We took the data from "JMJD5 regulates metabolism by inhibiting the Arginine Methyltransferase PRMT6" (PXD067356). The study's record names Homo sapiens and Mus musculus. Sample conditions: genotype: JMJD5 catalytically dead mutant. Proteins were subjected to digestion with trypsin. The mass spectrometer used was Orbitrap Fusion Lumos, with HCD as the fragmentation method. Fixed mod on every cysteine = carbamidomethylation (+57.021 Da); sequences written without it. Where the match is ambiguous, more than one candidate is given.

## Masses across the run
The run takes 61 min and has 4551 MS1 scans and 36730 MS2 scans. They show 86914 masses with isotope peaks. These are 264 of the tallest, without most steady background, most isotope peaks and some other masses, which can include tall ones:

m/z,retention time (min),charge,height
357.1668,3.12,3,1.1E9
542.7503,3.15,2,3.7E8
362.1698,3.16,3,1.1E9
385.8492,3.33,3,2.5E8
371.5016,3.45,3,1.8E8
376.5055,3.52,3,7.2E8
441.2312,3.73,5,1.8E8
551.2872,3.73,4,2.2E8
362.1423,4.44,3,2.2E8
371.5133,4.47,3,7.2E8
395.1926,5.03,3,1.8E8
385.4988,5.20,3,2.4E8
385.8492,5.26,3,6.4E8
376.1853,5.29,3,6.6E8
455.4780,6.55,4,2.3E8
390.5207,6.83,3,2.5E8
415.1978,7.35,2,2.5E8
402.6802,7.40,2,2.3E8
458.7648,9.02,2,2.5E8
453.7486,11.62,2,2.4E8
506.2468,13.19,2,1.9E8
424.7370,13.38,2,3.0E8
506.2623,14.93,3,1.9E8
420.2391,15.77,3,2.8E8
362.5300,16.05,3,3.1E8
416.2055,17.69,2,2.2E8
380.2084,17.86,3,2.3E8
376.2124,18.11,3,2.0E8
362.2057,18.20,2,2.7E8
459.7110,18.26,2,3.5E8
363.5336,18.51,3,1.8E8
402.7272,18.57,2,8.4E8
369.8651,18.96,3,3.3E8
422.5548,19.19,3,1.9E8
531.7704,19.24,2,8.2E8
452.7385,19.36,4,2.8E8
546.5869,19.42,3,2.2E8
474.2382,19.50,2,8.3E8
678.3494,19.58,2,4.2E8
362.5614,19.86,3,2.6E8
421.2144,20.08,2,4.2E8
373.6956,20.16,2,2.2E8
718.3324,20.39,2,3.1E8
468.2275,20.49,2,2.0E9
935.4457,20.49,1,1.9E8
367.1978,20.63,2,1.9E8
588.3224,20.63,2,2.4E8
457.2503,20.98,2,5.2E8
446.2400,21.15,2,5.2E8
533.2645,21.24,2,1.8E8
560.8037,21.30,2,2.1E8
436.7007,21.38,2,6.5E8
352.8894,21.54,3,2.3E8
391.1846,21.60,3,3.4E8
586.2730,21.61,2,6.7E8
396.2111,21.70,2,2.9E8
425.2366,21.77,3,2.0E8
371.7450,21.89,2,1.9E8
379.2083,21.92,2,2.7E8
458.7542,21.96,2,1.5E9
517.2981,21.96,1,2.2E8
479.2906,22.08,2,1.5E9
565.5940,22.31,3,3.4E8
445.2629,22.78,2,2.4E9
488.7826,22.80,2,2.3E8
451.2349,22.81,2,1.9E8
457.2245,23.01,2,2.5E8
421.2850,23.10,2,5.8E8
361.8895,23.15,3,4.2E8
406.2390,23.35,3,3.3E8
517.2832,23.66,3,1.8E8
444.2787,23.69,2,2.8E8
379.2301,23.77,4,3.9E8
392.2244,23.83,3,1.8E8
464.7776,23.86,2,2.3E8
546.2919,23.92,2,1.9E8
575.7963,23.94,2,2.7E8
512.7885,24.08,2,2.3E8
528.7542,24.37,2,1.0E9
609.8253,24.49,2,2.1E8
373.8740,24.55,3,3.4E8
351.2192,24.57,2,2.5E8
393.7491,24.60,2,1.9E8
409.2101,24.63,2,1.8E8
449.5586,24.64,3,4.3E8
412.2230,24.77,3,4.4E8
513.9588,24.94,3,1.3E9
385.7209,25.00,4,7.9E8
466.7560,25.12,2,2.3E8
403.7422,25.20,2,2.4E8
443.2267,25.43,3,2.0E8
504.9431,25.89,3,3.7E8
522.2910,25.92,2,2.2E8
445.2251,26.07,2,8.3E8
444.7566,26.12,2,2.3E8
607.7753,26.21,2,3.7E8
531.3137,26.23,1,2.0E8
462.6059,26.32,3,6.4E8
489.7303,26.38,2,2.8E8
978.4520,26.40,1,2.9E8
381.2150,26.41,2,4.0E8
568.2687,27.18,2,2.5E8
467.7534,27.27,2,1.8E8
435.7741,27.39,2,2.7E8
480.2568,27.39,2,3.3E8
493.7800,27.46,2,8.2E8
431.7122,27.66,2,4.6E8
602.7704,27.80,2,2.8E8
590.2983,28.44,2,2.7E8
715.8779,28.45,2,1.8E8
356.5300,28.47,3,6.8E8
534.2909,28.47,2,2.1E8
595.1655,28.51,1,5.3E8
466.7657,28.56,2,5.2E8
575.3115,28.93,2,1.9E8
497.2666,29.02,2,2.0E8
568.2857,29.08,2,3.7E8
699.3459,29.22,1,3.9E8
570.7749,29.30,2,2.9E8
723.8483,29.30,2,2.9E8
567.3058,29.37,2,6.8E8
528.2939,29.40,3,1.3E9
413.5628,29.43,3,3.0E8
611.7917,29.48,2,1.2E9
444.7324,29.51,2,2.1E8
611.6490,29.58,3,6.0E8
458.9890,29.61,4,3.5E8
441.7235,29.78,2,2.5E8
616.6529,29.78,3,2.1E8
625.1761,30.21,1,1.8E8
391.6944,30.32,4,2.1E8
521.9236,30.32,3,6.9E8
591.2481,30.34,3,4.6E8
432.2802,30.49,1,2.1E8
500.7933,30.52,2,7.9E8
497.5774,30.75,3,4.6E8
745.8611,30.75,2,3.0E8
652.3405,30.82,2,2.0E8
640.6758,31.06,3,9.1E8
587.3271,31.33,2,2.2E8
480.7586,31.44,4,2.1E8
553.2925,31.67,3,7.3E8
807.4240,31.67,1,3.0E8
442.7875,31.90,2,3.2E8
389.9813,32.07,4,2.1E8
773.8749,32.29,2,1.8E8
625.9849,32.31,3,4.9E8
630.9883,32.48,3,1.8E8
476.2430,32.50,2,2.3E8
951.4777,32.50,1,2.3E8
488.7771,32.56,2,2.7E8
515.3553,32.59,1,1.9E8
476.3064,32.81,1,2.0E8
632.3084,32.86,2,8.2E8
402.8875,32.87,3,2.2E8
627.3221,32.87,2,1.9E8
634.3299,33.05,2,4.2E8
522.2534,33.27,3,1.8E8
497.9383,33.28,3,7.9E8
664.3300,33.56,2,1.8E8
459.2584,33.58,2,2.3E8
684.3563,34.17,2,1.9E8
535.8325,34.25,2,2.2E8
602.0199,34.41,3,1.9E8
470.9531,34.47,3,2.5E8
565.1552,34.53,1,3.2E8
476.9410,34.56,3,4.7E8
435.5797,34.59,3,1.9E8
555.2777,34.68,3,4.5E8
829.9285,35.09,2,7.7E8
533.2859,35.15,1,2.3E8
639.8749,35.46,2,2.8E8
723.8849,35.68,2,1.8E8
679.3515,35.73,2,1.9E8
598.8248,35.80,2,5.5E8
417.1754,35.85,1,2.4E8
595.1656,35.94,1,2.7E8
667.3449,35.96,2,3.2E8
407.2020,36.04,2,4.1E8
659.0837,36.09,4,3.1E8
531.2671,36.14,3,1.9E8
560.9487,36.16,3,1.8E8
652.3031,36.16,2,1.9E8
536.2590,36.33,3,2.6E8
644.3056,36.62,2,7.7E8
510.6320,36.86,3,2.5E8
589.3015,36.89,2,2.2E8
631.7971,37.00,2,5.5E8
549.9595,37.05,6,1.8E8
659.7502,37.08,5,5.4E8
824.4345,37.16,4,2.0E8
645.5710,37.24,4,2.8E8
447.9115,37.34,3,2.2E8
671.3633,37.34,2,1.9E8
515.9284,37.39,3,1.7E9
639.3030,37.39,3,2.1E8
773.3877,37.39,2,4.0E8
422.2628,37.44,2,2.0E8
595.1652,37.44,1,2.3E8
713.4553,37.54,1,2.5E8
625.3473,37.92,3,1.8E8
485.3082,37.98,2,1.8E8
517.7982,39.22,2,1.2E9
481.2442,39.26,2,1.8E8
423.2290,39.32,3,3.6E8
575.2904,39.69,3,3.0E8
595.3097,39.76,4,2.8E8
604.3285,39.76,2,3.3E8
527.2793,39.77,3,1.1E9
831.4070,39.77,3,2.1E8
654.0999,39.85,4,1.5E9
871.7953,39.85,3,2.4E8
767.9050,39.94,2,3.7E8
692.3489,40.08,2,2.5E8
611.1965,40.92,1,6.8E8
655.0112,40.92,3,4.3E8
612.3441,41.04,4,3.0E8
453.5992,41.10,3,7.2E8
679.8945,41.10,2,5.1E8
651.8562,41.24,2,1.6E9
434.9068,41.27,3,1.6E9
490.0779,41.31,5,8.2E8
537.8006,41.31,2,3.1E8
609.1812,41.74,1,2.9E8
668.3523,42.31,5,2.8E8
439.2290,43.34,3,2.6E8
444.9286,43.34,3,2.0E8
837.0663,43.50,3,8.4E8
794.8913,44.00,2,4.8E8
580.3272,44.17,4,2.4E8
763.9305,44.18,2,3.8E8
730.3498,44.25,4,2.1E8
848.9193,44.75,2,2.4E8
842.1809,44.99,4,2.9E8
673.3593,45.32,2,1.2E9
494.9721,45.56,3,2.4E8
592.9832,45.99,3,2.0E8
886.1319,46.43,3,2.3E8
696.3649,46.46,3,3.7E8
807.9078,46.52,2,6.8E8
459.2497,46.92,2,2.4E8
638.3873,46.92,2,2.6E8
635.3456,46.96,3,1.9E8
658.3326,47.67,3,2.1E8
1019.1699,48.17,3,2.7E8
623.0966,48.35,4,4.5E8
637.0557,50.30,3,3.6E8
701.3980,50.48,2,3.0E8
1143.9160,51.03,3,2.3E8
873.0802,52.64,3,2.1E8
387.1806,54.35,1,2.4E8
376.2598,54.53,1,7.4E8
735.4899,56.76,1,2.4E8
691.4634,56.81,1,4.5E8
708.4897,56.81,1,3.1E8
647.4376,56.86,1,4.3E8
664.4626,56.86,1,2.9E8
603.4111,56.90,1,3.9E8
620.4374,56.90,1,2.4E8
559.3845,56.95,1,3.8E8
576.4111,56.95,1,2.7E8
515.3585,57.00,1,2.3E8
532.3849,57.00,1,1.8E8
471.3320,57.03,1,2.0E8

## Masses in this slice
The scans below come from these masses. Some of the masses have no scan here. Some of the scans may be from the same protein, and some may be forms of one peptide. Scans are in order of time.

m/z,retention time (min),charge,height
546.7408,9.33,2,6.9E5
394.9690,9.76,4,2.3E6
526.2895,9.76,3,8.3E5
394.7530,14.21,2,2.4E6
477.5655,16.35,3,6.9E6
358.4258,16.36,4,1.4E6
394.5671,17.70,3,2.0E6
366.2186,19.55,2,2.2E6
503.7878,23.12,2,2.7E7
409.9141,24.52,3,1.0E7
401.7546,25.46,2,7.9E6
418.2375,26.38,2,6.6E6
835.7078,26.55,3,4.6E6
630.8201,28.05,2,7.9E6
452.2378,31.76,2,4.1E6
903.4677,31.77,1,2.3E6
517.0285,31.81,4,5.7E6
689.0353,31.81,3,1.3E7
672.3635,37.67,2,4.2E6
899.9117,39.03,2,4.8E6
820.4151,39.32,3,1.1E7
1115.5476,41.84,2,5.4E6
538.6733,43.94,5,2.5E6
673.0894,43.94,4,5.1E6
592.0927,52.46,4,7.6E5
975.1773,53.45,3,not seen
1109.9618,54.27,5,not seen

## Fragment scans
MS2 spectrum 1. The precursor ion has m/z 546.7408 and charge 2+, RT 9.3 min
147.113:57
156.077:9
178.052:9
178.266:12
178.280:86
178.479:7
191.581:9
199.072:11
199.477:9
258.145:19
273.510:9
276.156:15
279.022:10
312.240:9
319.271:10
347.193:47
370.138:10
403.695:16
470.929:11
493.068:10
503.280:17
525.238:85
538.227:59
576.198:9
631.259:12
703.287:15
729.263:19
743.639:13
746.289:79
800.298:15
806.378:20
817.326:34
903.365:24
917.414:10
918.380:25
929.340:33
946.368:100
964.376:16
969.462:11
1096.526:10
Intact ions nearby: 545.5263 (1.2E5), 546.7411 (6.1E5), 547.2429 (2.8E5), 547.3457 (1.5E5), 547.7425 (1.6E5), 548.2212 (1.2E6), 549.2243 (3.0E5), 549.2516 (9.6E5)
Fragment ions: 147.113 [y1 +K] | 276.156 [y2 +E] | 347.193 [y3 +A] | 806.378 [y7] | 403.695 [y7^2] | 631.259 [b5] | 746.289 [b6 +D] | 817.326 [b7 +A] | 946.368 [b8 +E] | 258.145 [y2-18] | 917.414 [y8-18] | 729.263 [b6-17] | 800.298 [b7-17] | 929.340 [b8-17] | 538.227 [precursor-17^2]
Leading candidate: (+43.01)-NEGRMDAEK, 85%

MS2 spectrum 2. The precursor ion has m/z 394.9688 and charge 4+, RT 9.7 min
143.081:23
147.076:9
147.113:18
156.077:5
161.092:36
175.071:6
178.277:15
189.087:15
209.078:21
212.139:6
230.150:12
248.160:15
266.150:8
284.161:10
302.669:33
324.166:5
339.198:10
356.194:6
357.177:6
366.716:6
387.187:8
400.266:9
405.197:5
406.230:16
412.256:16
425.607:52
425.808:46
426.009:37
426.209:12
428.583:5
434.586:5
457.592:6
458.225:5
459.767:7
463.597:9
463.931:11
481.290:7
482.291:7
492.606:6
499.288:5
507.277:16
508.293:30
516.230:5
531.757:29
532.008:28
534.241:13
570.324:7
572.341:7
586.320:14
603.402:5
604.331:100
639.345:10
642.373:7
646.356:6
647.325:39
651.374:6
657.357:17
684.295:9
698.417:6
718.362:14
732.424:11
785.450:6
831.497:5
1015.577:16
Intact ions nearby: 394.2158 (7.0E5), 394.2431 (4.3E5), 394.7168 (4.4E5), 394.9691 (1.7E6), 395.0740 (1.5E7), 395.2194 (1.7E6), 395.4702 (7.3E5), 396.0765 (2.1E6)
Fragment ions: 147.113 [y1 +K] | 248.160 [y2 +T] | 406.230 [y4 +SA] | 507.277 [y5 +T] | 604.331 [y6 +P] | 302.669 [y6^2] | 732.424 [y7 +K] | 366.716 [y7^2] | 831.497 [y8 +V] | 459.767 [y9^2 +S] | 1015.577 [y10 +P] | 508.293 [y10^2] | 339.198 [y10^3] | 572.341 [y11^2 +K] | 651.374 [y13^2 +GT] | 434.586 [y13^3] | 463.597 [y14^3 +S] | 492.606 [y15^3 +S] | 189.087 [b2 +TS] | 586.320 [b12^2] | 230.150 [y2-18] | 499.288 [y10-18^2] | 642.373 [y13-18^2] | 161.092 [a2] | 147.076 [int SS-28] | 175.071 [int SS] | 266.150 [int PSV-18] | 284.161 [int PSV] | 357.177 [int PTSA] | 412.256 [int KPSV] | 458.225 [int PTSAT] | 463.931 [y14^3 isotope]
Leading candidate: TSSGTKPSVKPTSATK, 99%

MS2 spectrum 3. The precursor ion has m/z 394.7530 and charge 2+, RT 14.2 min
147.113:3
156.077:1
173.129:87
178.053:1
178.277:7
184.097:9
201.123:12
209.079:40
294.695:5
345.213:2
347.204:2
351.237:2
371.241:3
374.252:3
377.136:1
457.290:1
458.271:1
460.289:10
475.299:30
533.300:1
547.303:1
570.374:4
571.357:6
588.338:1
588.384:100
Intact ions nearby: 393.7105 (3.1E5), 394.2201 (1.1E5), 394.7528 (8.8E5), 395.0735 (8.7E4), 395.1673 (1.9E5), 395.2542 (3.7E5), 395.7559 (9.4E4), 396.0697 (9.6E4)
Fragment ions: 147.113 [y1 +K] | 374.252 [y3 +RA] | 475.299 [y4 +T] | 588.384 [y5 +I] | 294.695 [y5^2] | 351.237 [y6^2 +I] | 201.123 [b2 +SI] | 571.357 [b5 +ITR] | 457.290 [y4-18] | 458.271 [y4-17] | 570.374 [y5-18] | 173.129 [a2] | 371.241 [int ITR]
Leading candidate: SIITRAK, 99%

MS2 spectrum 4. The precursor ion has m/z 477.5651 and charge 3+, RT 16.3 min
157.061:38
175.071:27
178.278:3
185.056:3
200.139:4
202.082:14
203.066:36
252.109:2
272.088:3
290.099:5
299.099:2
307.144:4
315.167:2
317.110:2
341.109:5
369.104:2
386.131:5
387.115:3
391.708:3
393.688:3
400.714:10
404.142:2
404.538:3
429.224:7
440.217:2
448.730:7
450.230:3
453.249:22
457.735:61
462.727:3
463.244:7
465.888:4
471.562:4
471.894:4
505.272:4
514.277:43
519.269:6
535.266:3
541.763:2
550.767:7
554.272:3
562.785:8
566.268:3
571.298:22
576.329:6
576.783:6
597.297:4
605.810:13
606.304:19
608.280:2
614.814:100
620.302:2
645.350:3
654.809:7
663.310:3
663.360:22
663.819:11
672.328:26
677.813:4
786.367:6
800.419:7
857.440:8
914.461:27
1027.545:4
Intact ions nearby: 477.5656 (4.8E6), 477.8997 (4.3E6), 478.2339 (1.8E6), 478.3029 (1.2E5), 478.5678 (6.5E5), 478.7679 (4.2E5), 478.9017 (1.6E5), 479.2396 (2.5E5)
Fragment ions: 307.144 [y2 +CK] | 463.244 [y3 +R] | 576.329 [y4 +I] | 663.360 [y5 +S] | 800.419 [y6 +H] | 400.714 [y6^2] | 857.440 [y7 +G] | 429.224 [y7^2] | 914.461 [y8 +G] | 457.735 [y8^2] | 1027.545 [y9 +L] | 514.277 [y9^2] | 571.298 [y10^2 +N] | 614.814 [y11^2 +S] | 672.328 [y12^2 +D] | 203.066 [b2 +SD] | 290.099 [b3 +S] | 404.142 [b4 +N] | 645.350 [y5-18] | 391.708 [y6-18^2] | 448.730 [y8-18^2] | 505.272 [y9-18^2] | 605.810 [y11-18^2] | 606.304 [y11-17^2] | 663.819 [y12-17^2] | 185.056 [b2-18] | 272.088 [b3-18] | 386.131 [b4-18] | 387.115 [b4-17] | 175.071 [a2] | 471.562 [precursor-18^3] | 471.894 [precursor-17^3] | 202.082 [int SN] | 252.109 [int GGH] | 299.099 [int DSN-18] | 315.167 [int SNL] | 317.110 [int DSN]
Leading candidate: SDSNLGGHSIRCK, 99%

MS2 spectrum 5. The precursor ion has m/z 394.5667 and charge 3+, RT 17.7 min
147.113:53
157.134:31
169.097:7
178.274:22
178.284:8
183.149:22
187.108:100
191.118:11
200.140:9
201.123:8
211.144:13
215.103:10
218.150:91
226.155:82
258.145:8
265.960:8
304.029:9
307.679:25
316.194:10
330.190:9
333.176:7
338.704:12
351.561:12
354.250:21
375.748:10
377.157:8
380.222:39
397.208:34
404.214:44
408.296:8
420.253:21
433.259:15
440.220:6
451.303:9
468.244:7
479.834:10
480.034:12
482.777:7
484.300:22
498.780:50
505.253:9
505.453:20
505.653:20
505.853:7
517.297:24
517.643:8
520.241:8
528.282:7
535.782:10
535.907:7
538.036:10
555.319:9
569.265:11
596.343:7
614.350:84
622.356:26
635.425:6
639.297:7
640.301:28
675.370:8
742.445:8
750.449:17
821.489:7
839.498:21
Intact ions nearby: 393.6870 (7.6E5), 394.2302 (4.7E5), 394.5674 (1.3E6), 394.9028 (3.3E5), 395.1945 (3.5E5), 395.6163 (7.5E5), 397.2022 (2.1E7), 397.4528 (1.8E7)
Fragment ions: 147.113 [y1 +K] | 218.150 [y2 +A] | 333.176 [y3 +D] | 404.214 [y4 +A] | 517.297 [y5 +I] | 614.350 [y6 +P] | 307.679 [y6^2] | 742.445 [y7 +K] | 839.498 [y8 +P] | 420.253 [y8^2] | 484.300 [y9^2 +K] | 215.103 [b2 +DV] | 482.777 [b9^2] | 200.140 [y2-18] | 201.123 [y2-17] | 596.343 [y6-18] | 821.489 [y8-18] | 187.108 [a2] | 183.149 [int PI-28] | 211.144 [int PI] | 226.155 [int KP] | 354.250 [int KPK] | 397.208 [int PIAD] | 451.303 [int KPKP] | 468.244 [int PIADA] | 622.356 [int PKPIAD]
Leading candidate: DVKPKPIADAK, 99%

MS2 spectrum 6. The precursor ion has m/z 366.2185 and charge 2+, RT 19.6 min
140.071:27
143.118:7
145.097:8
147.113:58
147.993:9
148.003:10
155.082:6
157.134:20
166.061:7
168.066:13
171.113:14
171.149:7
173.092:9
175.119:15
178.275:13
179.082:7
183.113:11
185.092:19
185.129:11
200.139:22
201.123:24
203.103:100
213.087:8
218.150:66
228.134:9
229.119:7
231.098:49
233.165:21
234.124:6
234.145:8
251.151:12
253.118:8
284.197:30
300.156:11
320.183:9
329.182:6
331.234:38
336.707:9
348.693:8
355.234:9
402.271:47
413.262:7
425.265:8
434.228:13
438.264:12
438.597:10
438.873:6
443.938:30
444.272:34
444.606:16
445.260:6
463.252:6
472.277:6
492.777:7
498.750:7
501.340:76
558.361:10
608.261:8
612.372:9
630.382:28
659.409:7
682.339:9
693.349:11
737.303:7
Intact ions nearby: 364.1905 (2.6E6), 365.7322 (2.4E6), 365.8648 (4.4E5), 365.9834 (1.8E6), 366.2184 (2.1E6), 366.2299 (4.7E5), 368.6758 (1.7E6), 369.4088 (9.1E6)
Fragment ions: 147.113 [y1 +K] | 218.150 [y2 +A] | 331.234 [y3 +L] | 402.271 [y4 +A] | 501.340 [y5 +V] | 630.382 [y6 +E] | 231.098 [b2 +TE] | 200.139 [y2-18] | 201.123 [y2-17] | 612.372 [y6-18] | 213.087 [b2-18] | 203.103 [a2] | 143.118 [int VA-28] | 157.134 [int AL-28] | 171.113 [int VA] | 185.129 [int AL] | 229.119 [int EV] | 284.197 [int VAL] | 300.156 [int EVA] | 355.234 [int VALA]
Leading candidate: TEVALAK, 95%

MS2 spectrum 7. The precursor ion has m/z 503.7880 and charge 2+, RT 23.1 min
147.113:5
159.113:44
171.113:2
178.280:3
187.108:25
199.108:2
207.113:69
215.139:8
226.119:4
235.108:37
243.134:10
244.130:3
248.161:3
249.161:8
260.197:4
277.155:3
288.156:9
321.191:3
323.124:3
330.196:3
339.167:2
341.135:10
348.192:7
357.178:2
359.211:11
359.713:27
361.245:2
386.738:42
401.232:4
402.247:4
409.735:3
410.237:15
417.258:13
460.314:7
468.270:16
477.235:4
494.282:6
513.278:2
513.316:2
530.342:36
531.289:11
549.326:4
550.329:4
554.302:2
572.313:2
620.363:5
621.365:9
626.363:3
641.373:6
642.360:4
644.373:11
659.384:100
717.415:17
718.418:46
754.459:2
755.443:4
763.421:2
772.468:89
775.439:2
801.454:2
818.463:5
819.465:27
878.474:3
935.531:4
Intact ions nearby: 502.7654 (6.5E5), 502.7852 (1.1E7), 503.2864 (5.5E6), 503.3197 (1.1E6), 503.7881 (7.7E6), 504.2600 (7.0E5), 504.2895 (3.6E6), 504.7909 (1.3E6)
Fragment ions: 147.113 [y1 +K] | 417.258 [y3 +NR] | 530.342 [y4 +I] | 659.384 [y5 +E] | 330.196 [y5^2] | 772.468 [y6 +I] | 386.738 [y6^2] | 935.531 [y7 +Y] | 468.270 [y7^2] | 235.108 [b2 +AY] | 348.192 [b3 +I] | 477.235 [b4 +E] | 513.316 [y4-17] | 641.373 [y5-18] | 642.360 [y5-17] | 321.191 [y5-18^2] | 754.459 [y6-18] | 755.443 [y6-17] | 572.313 [b5-18] | 207.113 [a2] | 215.139 [int IE-28] | 243.134 [int IE] | 249.161 [int YI-28] | 277.155 [int YI] | 339.167 [int EIN-18] | 357.178 [int EIN] | 513.278 [int EINR]
Leading candidate: AYIEINRK, 99%

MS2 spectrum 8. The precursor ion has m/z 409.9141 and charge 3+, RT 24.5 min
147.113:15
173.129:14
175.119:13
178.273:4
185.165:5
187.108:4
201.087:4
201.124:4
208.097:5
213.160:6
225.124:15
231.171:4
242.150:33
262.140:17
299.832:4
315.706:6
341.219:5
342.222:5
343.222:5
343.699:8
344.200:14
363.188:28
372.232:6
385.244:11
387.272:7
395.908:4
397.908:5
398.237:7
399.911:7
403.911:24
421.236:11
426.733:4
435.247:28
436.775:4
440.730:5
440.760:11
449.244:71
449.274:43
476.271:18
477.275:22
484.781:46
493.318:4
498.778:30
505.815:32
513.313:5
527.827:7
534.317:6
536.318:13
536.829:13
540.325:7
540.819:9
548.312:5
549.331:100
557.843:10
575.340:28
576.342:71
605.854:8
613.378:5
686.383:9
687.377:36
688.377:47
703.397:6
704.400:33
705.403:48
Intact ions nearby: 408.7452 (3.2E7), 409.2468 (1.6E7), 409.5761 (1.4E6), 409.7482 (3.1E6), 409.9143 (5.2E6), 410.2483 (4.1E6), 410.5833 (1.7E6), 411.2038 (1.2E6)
Fragment ions: 175.119 [y1 +R] | 387.272 [y3 +VL] | 315.706 [y5^2 +SR] | 343.222 [y8^3 +LQR] | 557.843 [y9^2 +S] | 372.232 [y9^3] | 201.087 [b2 +(+42.01)-AS] | 421.236 [b7^2] | 613.378 [y5-17] | 385.244 [y6-17^2] | 449.274 [y7-17^2] | 505.815 [y8-17^2] | 549.331 [y9-17^2] | 403.911 [precursor-18^3]
Leading candidate: (+42.01)-ASLQRSRVLR, 98%

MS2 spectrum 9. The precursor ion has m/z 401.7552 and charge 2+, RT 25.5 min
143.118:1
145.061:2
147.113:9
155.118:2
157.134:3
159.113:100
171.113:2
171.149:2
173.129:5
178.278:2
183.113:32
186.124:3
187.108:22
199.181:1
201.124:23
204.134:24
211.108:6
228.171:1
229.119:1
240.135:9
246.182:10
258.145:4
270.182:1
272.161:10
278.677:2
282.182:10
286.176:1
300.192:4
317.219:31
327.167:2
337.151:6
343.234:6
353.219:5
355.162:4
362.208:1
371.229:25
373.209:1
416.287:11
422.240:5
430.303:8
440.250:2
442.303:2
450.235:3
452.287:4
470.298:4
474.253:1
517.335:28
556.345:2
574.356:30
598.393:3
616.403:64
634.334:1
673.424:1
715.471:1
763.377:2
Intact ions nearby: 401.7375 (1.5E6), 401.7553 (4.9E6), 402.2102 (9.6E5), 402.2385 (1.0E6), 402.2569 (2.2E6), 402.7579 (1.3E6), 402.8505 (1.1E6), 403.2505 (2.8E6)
Fragment ions: 147.113 [y1 +K] | 246.182 [y2 +V] | 317.219 [y3 +A] | 416.287 [y4 +V] | 517.335 [y5 +T] | 616.403 [y6 +V] | 715.471 [y7 +V] | 187.108 [b2 +SV] | 286.176 [b3 +V] | 228.171 [y2-18] | 300.192 [y3-17] | 598.393 [y6-18] | 159.113 [a2] | 143.118 [int VA-28] | 171.113 [int VA] | 173.129 [int VT-28] | 183.113 [int VT-18] | 201.124 [int VT] | 270.182 [int VAV] | 272.161 [int TVA] | 371.229 [int VTVA]
Leading candidate: SVVTVAVK, 99%

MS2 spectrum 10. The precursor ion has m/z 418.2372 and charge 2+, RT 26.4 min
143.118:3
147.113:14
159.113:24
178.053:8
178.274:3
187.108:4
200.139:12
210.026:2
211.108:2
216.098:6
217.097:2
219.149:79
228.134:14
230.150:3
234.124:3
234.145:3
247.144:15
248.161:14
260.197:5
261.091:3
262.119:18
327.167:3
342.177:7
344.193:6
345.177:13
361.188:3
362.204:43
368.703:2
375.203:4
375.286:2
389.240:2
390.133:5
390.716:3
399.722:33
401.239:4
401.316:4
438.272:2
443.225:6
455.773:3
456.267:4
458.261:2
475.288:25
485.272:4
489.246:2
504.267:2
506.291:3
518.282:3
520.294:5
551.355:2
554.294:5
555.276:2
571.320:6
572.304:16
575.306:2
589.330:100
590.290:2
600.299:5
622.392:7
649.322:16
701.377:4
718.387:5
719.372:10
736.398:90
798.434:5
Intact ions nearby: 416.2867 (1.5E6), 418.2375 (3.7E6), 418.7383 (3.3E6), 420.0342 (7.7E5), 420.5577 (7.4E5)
Fragment ions: 147.113 [y1 +K] | 248.161 [y2 +T] | 362.204 [y3 +N] | 475.288 [y4 +I] | 589.330 [y5 +N] | 736.398 [y6 +F] | 368.703 [y6^2] | 247.144 [b2 +VF] | 361.188 [b3 +N] | 230.150 [y2-18] | 344.193 [y3-18] | 345.177 [y3-17] | 458.261 [y4-17] | 571.320 [y5-18] | 572.304 [y5-17] | 718.387 [y6-18] | 719.372 [y6-17] | 219.149 [a2] | 200.139 [int NI-28] | 216.098 [int NT] | 228.134 [int NI] | 234.124 [int FN-28] | 262.119 [int FN] | 342.177 [int NIN] | 375.203 [int FNI] | 443.225 [int NINT] | 489.246 [int FNIN]
Leading candidate: VFNINTK, 99%

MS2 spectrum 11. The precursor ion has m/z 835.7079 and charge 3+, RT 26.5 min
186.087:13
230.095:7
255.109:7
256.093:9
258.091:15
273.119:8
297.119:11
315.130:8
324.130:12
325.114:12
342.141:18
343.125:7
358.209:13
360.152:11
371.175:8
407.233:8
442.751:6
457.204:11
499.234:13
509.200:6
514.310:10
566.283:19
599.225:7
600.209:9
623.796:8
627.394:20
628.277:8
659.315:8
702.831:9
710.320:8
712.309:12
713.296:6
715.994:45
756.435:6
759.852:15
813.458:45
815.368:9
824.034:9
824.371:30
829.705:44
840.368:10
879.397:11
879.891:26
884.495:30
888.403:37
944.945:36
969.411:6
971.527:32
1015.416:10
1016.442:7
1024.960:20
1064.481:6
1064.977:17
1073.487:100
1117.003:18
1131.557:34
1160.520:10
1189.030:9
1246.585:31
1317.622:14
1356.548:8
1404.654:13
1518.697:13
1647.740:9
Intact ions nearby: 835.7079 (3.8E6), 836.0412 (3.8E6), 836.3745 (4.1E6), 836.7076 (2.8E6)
Fragment ions: 358.209 [y4] | 514.310 [y5 +R] | 627.394 [y6 +L] | 756.435 [y7 +E] | 813.458 [y8 +G] | 407.233 [y8^2] | 884.495 [y9 +A] | 442.751 [y9^2] | 971.527 [y10 +S] | 1131.557 [y11 +C] | 566.283 [y11^2] | 1246.585 [y12 +D] | 623.796 [y12^2] | 1317.622 [y13 +A] | 659.315 [y13^2] | 1404.654 [y14 +S] | 702.831 [y14^2] | 1518.697 [y15 +N] | 759.852 [y15^2] | 1647.740 [y16 +E] | 824.371 [y16^2] | 888.403 [y17^2 +Q] | 944.945 [y18^2 +L] | 1024.960 [y19^2 +C] | 1073.487 [y20^2 +P] | 1117.003 [y21^2 +S] | 1160.520 [y22^2 +S] | 1189.030 [y23^2 +G] | 186.087 [b2 +QG] | 273.119 [b3 +S] | 360.152 [b4 +S] | 457.204 [b5 +P] | 815.368 [y16-18^2] | 879.397 [y17-18^2] | 879.891 [y17-17^2] | 1016.442 [y19-17^2] | 1064.481 [y20-18^2] | 1064.977 [y20-17^2] | 255.109 [b3-18] | 256.093 [b3-17] | 342.141 [b4-18] | 343.125 [b4-17] | 599.225 [b6-18] | 600.209 [b6-17] | 712.309 [b7-18] | 713.296 [b7-17] | 840.368 [b8-18] | 969.411 [b9-18] | 1356.548 [b13-18] | 829.705 [precursor-18^3] | 230.095 [int PC-28] | 258.091 [int PC] | 371.175 [int PCL] | 499.234 [int PCLQ] | 628.277 [int PCLQE]
Leading candidate: QGSSPCLQENSADCSAGELRGPGK, 99%

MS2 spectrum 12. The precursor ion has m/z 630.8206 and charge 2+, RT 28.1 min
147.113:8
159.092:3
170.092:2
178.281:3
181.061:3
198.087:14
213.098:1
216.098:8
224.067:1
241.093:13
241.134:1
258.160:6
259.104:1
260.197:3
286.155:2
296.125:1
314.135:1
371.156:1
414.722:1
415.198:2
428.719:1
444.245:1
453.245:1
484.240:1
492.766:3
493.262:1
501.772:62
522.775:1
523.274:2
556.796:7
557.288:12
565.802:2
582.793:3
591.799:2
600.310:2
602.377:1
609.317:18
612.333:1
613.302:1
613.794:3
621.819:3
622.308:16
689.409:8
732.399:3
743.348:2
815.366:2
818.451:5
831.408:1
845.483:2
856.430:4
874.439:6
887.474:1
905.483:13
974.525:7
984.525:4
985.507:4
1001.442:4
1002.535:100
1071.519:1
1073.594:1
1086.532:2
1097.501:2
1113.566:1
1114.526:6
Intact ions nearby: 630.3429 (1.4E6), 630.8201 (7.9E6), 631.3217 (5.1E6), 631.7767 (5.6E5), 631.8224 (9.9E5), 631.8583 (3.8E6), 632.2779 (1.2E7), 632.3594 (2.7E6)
Fragment ions: 147.113 [y1 +K] | 260.197 [y2 +L] | 602.377 [y4 +RW] | 689.409 [y5 +S] | 818.451 [y6 +E] | 905.483 [y7 +S] | 453.245 [y7^2] | 1002.535 [y8 +P] | 501.772 [y8^2] | 565.802 [y9^2 +Q] | 259.104 [b2 +(+43.01)-SQ] | 815.366 [b7] | 1001.442 [b8 +W] | 1114.526 [b9 +L] | 887.474 [y7-18] | 444.245 [y7-18^2] | 984.525 [y8-18] | 985.507 [y8-17] | 492.766 [y8-18^2] | 493.262 [y8-17^2] | 1113.566 [y9-17] | 556.796 [y9-18^2] | 557.288 [y9-17^2] | 241.093 [b2-18] | 1097.501 [b9-17] | 1086.532 [a9] | 621.819 [precursor-18^2] | 622.308 [precursor-17^2] | 296.125 [int PSE-18] | 314.135 [int PSE] | 743.348 [int PSESRW] | 159.092 [imm. W]
Leading candidate: (+43.01)-SQPSESRWLK, 85%

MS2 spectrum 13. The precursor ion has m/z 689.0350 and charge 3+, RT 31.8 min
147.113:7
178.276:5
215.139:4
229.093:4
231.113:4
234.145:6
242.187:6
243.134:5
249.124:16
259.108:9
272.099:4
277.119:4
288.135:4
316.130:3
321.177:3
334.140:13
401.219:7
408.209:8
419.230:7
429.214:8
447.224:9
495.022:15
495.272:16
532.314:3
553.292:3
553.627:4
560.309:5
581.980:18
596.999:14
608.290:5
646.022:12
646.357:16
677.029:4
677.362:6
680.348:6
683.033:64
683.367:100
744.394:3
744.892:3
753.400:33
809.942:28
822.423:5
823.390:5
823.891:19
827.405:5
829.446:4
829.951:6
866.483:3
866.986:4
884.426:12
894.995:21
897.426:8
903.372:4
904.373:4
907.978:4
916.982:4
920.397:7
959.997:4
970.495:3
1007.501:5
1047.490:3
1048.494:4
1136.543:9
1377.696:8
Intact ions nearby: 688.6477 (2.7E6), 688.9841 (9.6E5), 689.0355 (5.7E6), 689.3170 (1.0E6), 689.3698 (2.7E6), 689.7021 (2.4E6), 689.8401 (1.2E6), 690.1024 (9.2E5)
Fragment ions: 147.113 [y1 +K] | 234.145 [y2 +S] | 321.177 [y3 +S] | 408.209 [y4 +S] | 608.290 [y6 +AE] | 1377.696 [y14] | 753.400 [y15^2 +K] | 809.942 [y16^2 +L] | 866.483 [y17^2 +L] | 894.995 [y18^2 +G] | 596.999 [y18^3] | 646.022 [y19^3 +F] | 277.119 [b2 +EF] | 334.140 [b3 +G] | 447.224 [b4 +L] | 560.309 [b5 +L] | 829.446 [b16^2] | 959.997 [b19^2 +SSS] | 680.348 [y14-18^2] | 744.394 [y15-18^2] | 744.892 [y15-17^2] | 259.108 [b2-18] | 316.130 [b3-18] | 429.214 [b4-18] | 249.124 [a2] | 419.230 [a4] | 532.314 [a5] | 683.033 [precursor-18^3] | 683.367 [precursor-17^3] | 242.187 [int LK] | 646.357 [y19^3 isotope] | 829.951 [b16^2 isotope] | 866.986 [y17^2 isotope]
Leading candidate: EFGLLKPTSARSGLAESSSK, 99%

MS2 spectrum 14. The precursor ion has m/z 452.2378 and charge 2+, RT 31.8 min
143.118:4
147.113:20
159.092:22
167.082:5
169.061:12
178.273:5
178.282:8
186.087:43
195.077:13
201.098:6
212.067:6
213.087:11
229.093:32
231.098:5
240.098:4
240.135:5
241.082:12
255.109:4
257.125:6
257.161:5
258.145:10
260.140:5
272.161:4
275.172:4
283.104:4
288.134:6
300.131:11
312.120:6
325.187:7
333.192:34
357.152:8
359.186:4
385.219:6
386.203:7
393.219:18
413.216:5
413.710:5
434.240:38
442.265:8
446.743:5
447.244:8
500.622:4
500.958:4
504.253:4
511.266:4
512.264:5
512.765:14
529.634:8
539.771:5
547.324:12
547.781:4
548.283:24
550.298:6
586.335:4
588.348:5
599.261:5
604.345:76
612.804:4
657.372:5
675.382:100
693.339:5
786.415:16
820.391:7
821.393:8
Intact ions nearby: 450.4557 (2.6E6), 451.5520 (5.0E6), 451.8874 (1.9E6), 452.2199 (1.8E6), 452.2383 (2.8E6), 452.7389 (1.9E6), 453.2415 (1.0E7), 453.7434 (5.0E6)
Fragment ions: 147.113 [y1 +K] | 333.192 [y2 +W] | 434.240 [y3 +T] | 547.324 [y4 +L] | 604.345 [y5 +G] | 675.382 [y6 +A] | 229.093 [b2 +(+43.01)-GQ] | 300.131 [b3 +A] | 357.152 [b4 +G] | 586.335 [y5-18] | 657.372 [y6-18] | 786.415 [y7-17] | 393.219 [y7-18^2] | 212.067 [b2-17] | 283.104 [b3-17] | 201.098 [a2] | 257.125 [int QAG] | 260.140 [int TW-28] | 272.161 [int GLT] | 288.134 [int TW] | 159.092 [imm. W]
Leading candidate: (+43.01)-GQAGLTWK, 85%

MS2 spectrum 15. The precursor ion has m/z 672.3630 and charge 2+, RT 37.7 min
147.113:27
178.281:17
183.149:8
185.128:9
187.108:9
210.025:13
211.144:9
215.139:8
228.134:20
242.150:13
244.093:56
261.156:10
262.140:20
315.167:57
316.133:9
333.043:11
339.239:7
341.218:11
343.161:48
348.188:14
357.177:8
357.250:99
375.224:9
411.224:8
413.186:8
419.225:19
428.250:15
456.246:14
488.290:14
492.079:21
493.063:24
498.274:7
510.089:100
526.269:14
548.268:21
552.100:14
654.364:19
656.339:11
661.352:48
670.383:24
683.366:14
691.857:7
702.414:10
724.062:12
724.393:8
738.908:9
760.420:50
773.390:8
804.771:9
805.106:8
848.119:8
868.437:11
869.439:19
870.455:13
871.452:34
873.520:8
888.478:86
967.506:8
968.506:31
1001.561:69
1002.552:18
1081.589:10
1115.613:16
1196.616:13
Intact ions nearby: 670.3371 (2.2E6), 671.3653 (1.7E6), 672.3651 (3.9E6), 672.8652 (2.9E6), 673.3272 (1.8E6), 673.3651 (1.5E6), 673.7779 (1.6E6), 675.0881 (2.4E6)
Fragment ions: 147.113 [y1 +K] | 261.156 [y2 +N] | 348.188 [y3 +S] | 419.225 [y4 +A] | 548.268 [y5 +E] | 661.352 [y6 +L] | 760.420 [y7 +V] | 888.478 [y8 +Q] | 1001.561 [y9 +I] | 244.093 [b3 +AGD] | 343.161 [b4 +V] | 456.246 [b5 +I] | 683.366 [b7 +QV] | 871.452 [y8-17] | 315.167 [a4] | 428.250 [a5] | 341.218 [int VIQ]
Leading candidate: AGDVIQVLEASNK, 99%

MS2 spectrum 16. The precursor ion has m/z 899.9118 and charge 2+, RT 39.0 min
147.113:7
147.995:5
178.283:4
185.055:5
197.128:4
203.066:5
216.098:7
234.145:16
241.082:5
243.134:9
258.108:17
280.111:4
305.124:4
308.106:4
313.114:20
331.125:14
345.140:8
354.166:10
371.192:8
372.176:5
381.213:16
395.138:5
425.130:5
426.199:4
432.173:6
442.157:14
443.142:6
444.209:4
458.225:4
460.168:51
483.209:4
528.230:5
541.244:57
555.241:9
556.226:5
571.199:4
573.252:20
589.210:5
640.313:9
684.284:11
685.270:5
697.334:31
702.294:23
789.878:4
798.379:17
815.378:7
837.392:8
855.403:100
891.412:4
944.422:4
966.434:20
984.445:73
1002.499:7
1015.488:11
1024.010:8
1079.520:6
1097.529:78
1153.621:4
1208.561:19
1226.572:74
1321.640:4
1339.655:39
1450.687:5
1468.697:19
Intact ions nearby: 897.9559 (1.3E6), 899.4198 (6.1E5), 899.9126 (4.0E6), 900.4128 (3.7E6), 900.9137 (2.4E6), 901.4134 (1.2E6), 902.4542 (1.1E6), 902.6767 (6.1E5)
Fragment ions: 147.113 [y1 +K] | 234.145 [y2 +S] | 381.213 [y3 +F] | 541.244 [y4 +C] | 640.313 [y5 +V] | 697.334 [y6 +G] | 798.379 [y7 +T] | 855.403 [y8 +G] | 984.445 [y9 +E] | 1097.529 [y10 +L] | 1226.572 [y11 +E] | 1339.655 [y12 +L] | 1468.697 [y13 +E] | 203.066 [b2 +DS] | 331.125 [b3 +Q] | 460.168 [b4 +E] | 573.252 [b5 +L] | 702.294 [b6 +E] | 815.378 [b7 +L] | 944.422 [b8 +E] | 837.392 [y8-18] | 966.434 [y9-18] | 1079.520 [y10-18] | 1208.561 [y11-18] | 1321.640 [y12-18] | 1450.687 [y13-18] | 789.878 [y14-18^2] | 185.055 [b2-18] | 313.114 [b3-18] | 442.157 [b4-18] | 443.142 [b4-17] | 555.241 [b5-18] | 556.226 [b5-17] | 684.284 [b6-18] | 685.270 [b6-17] | 432.173 [a4] | 216.098 [int SQ] | 243.134 [int EL] | 258.108 [int QE] | 280.111 [int CF-28] | 308.106 [int CF] | 345.140 [int SQE] | 354.166 [int ELE-18] | 371.192 [int QEL] | 372.176 [int ELE] | 395.138 [int CFS] | 458.225 [int SQEL]
Leading candidate: DSQELELEGTGVCFSK, 99%

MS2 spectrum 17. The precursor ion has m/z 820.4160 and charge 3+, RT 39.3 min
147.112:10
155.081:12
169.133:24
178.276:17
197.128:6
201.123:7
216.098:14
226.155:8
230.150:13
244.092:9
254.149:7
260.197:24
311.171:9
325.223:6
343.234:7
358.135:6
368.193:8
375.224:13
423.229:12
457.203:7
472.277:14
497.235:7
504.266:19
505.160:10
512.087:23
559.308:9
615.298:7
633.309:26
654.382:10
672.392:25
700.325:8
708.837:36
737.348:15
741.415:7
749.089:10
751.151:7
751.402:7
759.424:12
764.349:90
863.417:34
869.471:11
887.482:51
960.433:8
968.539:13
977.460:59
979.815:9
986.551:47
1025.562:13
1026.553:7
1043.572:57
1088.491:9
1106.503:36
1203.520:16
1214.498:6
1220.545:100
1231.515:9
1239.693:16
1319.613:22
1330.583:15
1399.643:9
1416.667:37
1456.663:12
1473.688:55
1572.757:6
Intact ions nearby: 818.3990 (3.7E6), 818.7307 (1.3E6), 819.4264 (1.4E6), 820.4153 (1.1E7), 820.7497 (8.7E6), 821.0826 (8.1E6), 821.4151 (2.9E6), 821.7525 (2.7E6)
Fragment ions: 147.112 [y1 +K] | 260.197 [y2 +L] | 375.224 [y3 +D] | 504.266 [y4 +E] | 633.309 [y5 +E] | 764.349 [y6 +M] | 863.417 [y7 +V] | 977.460 [y8 +N] | 1106.503 [y9 +E] | 1220.545 [y10 +N] | 1319.613 [y11 +V] | 1416.667 [y12 +P] | 708.837 [y12^2] | 1473.688 [y13 +G] | 737.348 [y13^2] | 1572.757 [y14 +V] | 230.150 [b2 +TK] | 343.234 [b3 +L] | 472.277 [b4 +E] | 559.308 [b5 +S] | 672.392 [b6 +L] | 759.424 [b7 +S] | 887.482 [b8 +Q] | 986.551 [b9 +V] | 1043.572 [b10 +G] | 1239.693 [b12 +PV] | 615.298 [y5-18] | 960.433 [y8-17] | 1088.491 [y9-18] | 1203.520 [y10-17] | 1399.643 [y12-17] | 700.325 [y12-17^2] | 1456.663 [y13-17] | 325.223 [b3-18] | 654.382 [b6-18] | 741.415 [b7-18] | 869.471 [b8-18] | 968.539 [b9-18] | 1025.562 [b10-18] | 1026.553 [b10-17] | 155.081 [int GP] | 169.133 [int PV-28] | 197.128 [int PV] | 201.123 [int SL] | 216.098 [int SQ] | 244.092 [int NE] | 254.149 [int VGP] | 311.171 [int PVN] | 358.135 [int NEN] | 368.193 [int GPVN] | 457.203 [int VNEN] | 505.160 [int MEED]
Leading candidate: TKLESLSQVGPVNENVMEEDLK, 99%

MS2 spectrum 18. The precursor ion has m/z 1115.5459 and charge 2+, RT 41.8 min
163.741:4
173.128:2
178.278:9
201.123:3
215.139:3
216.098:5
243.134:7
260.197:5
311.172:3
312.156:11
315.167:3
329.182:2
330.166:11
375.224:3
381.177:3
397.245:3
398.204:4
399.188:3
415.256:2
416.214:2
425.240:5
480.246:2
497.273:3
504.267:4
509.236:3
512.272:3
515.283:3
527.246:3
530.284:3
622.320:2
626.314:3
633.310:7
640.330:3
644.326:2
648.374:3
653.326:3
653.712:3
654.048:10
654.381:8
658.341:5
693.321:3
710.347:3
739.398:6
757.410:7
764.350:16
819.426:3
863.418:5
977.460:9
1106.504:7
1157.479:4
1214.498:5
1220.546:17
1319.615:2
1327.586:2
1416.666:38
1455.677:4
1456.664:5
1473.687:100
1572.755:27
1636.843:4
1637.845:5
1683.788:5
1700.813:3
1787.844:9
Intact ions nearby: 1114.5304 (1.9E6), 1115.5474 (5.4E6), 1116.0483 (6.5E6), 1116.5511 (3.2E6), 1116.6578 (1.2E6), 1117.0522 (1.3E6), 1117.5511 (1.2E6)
Against scan 17, the neutral mass is about 229.15 Da lighter. Recurring here: that scan's y7, y8, y9, y10, y11, y12, y13 and y14. Shifted by that mass: scan 17's b4 to 243.134 (b2 here), b5 to 330.166 (b3 here), b7 to 530.284 (b5 here), b8 to 658.341 (b6 here), b9 to 757.410 (b7 here).
Fragment ions: 260.197 [y2 +LK] | 375.224 [y3 +D] | 504.267 [y4 +E] | 633.310 [y5 +E] | 764.350 [y6 +M] | 863.418 [y7 +V] | 977.460 [y8 +N] | 1106.504 [y9 +E] | 1220.546 [y10 +N] | 1319.615 [y11 +V] | 1416.666 [y12 +P] | 1473.687 [y13 +G] | 1572.755 [y14 +V] | 1700.813 [y15 +Q] | 1787.844 [y16 +S] | 243.134 [b2 +LE] | 330.166 [b3 +S] | 530.284 [b5 +LS] | 658.341 [b6 +Q] | 757.410 [b7 +V] | 1455.677 [y13-18] | 1456.664 [y13-17] | 1683.788 [y15-17] | 312.156 [b3-18] | 425.240 [b4-18] | 512.272 [b5-18] | 640.330 [b6-18] | 739.398 [b7-18] | 215.139 [a2] | 173.128 [int SL-28] | 201.123 [int SL] | 216.098 [int SQ] | 311.172 [int PVN] | 315.167 [int SQV] | 329.182 [int LSQ] | 416.214 [int SLSQ] | 653.326 [int PVNENV]
Leading candidate: LESLSQVGPVNENVMEEDLK, 99%

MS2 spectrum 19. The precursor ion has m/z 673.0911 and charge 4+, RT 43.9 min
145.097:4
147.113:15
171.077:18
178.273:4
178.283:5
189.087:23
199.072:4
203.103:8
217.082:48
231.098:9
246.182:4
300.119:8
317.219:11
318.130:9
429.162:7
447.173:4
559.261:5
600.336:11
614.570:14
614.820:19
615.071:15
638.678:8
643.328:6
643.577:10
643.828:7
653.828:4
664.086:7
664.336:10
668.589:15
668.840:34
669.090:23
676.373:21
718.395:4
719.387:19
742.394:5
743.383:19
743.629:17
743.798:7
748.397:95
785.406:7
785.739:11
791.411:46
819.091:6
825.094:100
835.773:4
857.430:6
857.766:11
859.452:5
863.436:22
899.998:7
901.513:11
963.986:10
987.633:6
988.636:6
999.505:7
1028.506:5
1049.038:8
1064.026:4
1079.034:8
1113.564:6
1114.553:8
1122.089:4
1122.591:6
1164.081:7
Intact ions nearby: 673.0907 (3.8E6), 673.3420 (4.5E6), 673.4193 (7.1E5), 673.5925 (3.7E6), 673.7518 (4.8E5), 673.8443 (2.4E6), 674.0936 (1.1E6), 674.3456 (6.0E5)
Fragment ions: 147.113 [y1 +K] | 246.182 [y2 +V] | 317.219 [y3 +A] | 899.998 [y16^2] | 600.336 [y16^3] | 638.678 [y17^3 +D] | 676.373 [y18^3 +L] | 719.387 [y19^3 +E] | 1122.089 [y20^2 +S] | 748.397 [y20^3] | 791.411 [y21^3 +E] | 825.094 [y22^3 +T] | 863.436 [y23^3 +D] | 217.082 [b2 +TD] | 318.130 [b3 +T] | 447.173 [b4 +E] | 199.072 [b2-18] | 300.119 [b3-18] | 429.162 [b4-18] | 189.087 [a2] | 668.589 [precursor-18^4] | 668.840 [precursor-17^4] | 203.103 [int TE-28] | 231.098 [int TE] | 669.090 [precursor-17^4 isotope] | 1122.591 [y20^2 isotope]
Leading candidate: TDTESELDLISRLSREHGAFDAVK, 90%

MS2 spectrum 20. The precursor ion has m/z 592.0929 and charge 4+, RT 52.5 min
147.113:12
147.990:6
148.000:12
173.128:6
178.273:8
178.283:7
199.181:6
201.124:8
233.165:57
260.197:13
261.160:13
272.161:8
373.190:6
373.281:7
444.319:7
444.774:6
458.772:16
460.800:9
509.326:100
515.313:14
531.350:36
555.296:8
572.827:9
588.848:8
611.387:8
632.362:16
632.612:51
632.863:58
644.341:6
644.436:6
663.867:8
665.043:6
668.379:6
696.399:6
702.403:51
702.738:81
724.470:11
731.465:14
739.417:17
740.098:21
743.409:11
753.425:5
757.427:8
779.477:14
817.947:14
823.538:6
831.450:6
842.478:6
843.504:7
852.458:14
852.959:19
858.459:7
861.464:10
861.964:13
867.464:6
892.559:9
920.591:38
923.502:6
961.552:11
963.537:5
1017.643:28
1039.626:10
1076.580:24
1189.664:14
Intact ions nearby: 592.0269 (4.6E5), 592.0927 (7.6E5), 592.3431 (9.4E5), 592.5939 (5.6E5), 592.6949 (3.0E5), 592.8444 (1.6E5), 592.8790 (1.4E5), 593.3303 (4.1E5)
Fragment ions: 147.113 [y1 +K] | 260.197 [y2 +I] | 373.281 [y3 +L] | 444.319 [y4 +A] | 531.350 [y5 +S] | 644.436 [y6 +I] | 731.465 [y7 +S] | 961.552 [y9 +TE] | 1076.580 [y10 +D] | 1189.664 [y11 +I] | 663.867 [y12^2 +H] | 702.403 [y19^3] | 740.098 [y20^3 +L] | 261.160 [b2 +FL] | 843.504 [b7] | 1039.626 [b9 +PV] | 588.848 [b10^2 +H] | 753.425 [b13^2 +IDT] | 817.947 [b14^2 +E] | 861.464 [b15^2 +S] | 852.458 [b15-18^2] | 852.959 [b15-17^2] | 233.165 [a2] | 173.128 [int SI-28] | 201.124 [int SI] | 272.161 [int ISA] | 702.738 [y19^3 isotope] | 861.964 [b15^2 isotope]
Leading candidate: FLLERIAPVHIDTESISALIK, 99%

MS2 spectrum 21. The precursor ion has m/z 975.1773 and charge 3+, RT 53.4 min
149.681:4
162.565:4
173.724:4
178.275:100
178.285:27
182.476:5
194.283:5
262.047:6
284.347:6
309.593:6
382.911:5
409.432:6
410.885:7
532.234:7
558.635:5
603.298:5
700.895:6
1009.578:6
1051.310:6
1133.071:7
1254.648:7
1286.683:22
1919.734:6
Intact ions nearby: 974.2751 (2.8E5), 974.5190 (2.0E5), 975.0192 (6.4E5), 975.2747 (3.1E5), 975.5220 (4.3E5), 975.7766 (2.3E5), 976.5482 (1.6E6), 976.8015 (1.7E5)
Fragment ions: nothing assigned
Leading candidate: no peptide assigned

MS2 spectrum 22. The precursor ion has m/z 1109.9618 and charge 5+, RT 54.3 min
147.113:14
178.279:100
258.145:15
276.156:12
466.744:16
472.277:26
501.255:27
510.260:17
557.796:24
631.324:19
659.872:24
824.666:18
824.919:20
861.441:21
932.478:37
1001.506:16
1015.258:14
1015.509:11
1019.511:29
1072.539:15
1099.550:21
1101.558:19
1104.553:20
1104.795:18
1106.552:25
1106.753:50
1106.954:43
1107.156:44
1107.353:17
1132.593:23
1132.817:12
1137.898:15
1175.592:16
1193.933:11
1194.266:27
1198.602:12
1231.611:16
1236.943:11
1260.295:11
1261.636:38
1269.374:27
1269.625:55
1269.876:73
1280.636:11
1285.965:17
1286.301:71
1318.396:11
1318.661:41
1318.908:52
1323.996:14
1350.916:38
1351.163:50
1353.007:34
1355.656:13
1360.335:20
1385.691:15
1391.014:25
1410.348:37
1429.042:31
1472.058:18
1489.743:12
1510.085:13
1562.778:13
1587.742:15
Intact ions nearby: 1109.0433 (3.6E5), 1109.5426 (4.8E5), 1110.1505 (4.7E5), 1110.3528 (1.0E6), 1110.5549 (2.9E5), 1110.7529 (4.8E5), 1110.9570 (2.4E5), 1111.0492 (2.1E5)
Fragment ions: nothing assigned
Leading candidate: unassigned

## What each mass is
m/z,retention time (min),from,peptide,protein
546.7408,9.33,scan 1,(+43.01)-NEGRMDAEK,ZNF638
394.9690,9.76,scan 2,TSSGTKPSVKPTSATK,ZNF638
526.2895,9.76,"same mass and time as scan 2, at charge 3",TSSGTKPSVKPTSATK,ZNF638
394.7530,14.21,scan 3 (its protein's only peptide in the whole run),SIITRAK,Stxbp4 (rests on one peptide)
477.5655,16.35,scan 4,SDSNLGGHSIRCK,ZNF638
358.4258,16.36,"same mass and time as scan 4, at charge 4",SDSNLGGHSIRCK,ZNF638
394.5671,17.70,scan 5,DVKPKPIADAK,MAP4
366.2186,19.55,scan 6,TEVALAK,MAP4
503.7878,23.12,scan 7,AYIEINRK,ZNF638
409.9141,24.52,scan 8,(+42.01)-ASLQRSRVLR,MRNIP
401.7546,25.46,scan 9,SVVTVAVK,ZNF638
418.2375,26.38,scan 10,VFNINTK,N4BP2
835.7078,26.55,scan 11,QGSSPCLQENSADCSAGELRGPGK,MRNIP
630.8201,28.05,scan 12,(+43.01)-SQPSESRWLK,MRNIP
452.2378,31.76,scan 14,(+43.01)-GQAGLTWK,MRNIP
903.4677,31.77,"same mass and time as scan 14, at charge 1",(+43.01)-GQAGLTWK,MRNIP
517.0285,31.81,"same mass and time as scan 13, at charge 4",EFGLLKPTSARSGLAESSSK,ZNF638
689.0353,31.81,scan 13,EFGLLKPTSARSGLAESSSK,ZNF638
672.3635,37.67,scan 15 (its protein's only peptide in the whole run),AGDVIQVLEASNK,SPATA13 (rests on one peptide)
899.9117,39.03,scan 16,DSQELELEGTGVCFSK,MRNIP
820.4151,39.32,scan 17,TKLESLSQVGPVNENVMEEDLK,ZNF638
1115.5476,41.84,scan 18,LESLSQVGPVNENVMEEDLK,ZNF638
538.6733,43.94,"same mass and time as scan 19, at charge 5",TDTESELDLISRLSREHGAFDAVK,MTHFD1
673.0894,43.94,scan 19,TDTESELDLISRLSREHGAFDAVK,MTHFD1
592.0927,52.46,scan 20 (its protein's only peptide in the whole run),FLLERIAPVHIDTESISALIK,PDS5B (rests on one peptide)
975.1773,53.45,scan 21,unknown,-
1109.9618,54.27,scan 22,unknown,-

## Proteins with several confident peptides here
- Scans 1, 2, 4, 7, 9, 13, 17 and 18: 8 peptides of Zinc finger protein 638 (ZNF638, Q14966). These scans cover residues 612-640, 818-825, 944-951, 1334-1342, 1436-1455 and 1819-1840 of its 1978 residues.
- Scans 5 and 6: 2 peptides of Microtubule-associated protein 4 (MAP4, P27816). These scans cover residues 270-276 and 770-780 of its 1152 residues.
- Scans 8, 11, 12, 14 and 16: 5 peptides of MRN complex-interacting protein (MRNIP, Q6NTE8). These scans cover residues 2-11, 100-109, 114-129, 180-187 and 190-213 of its 343 residues.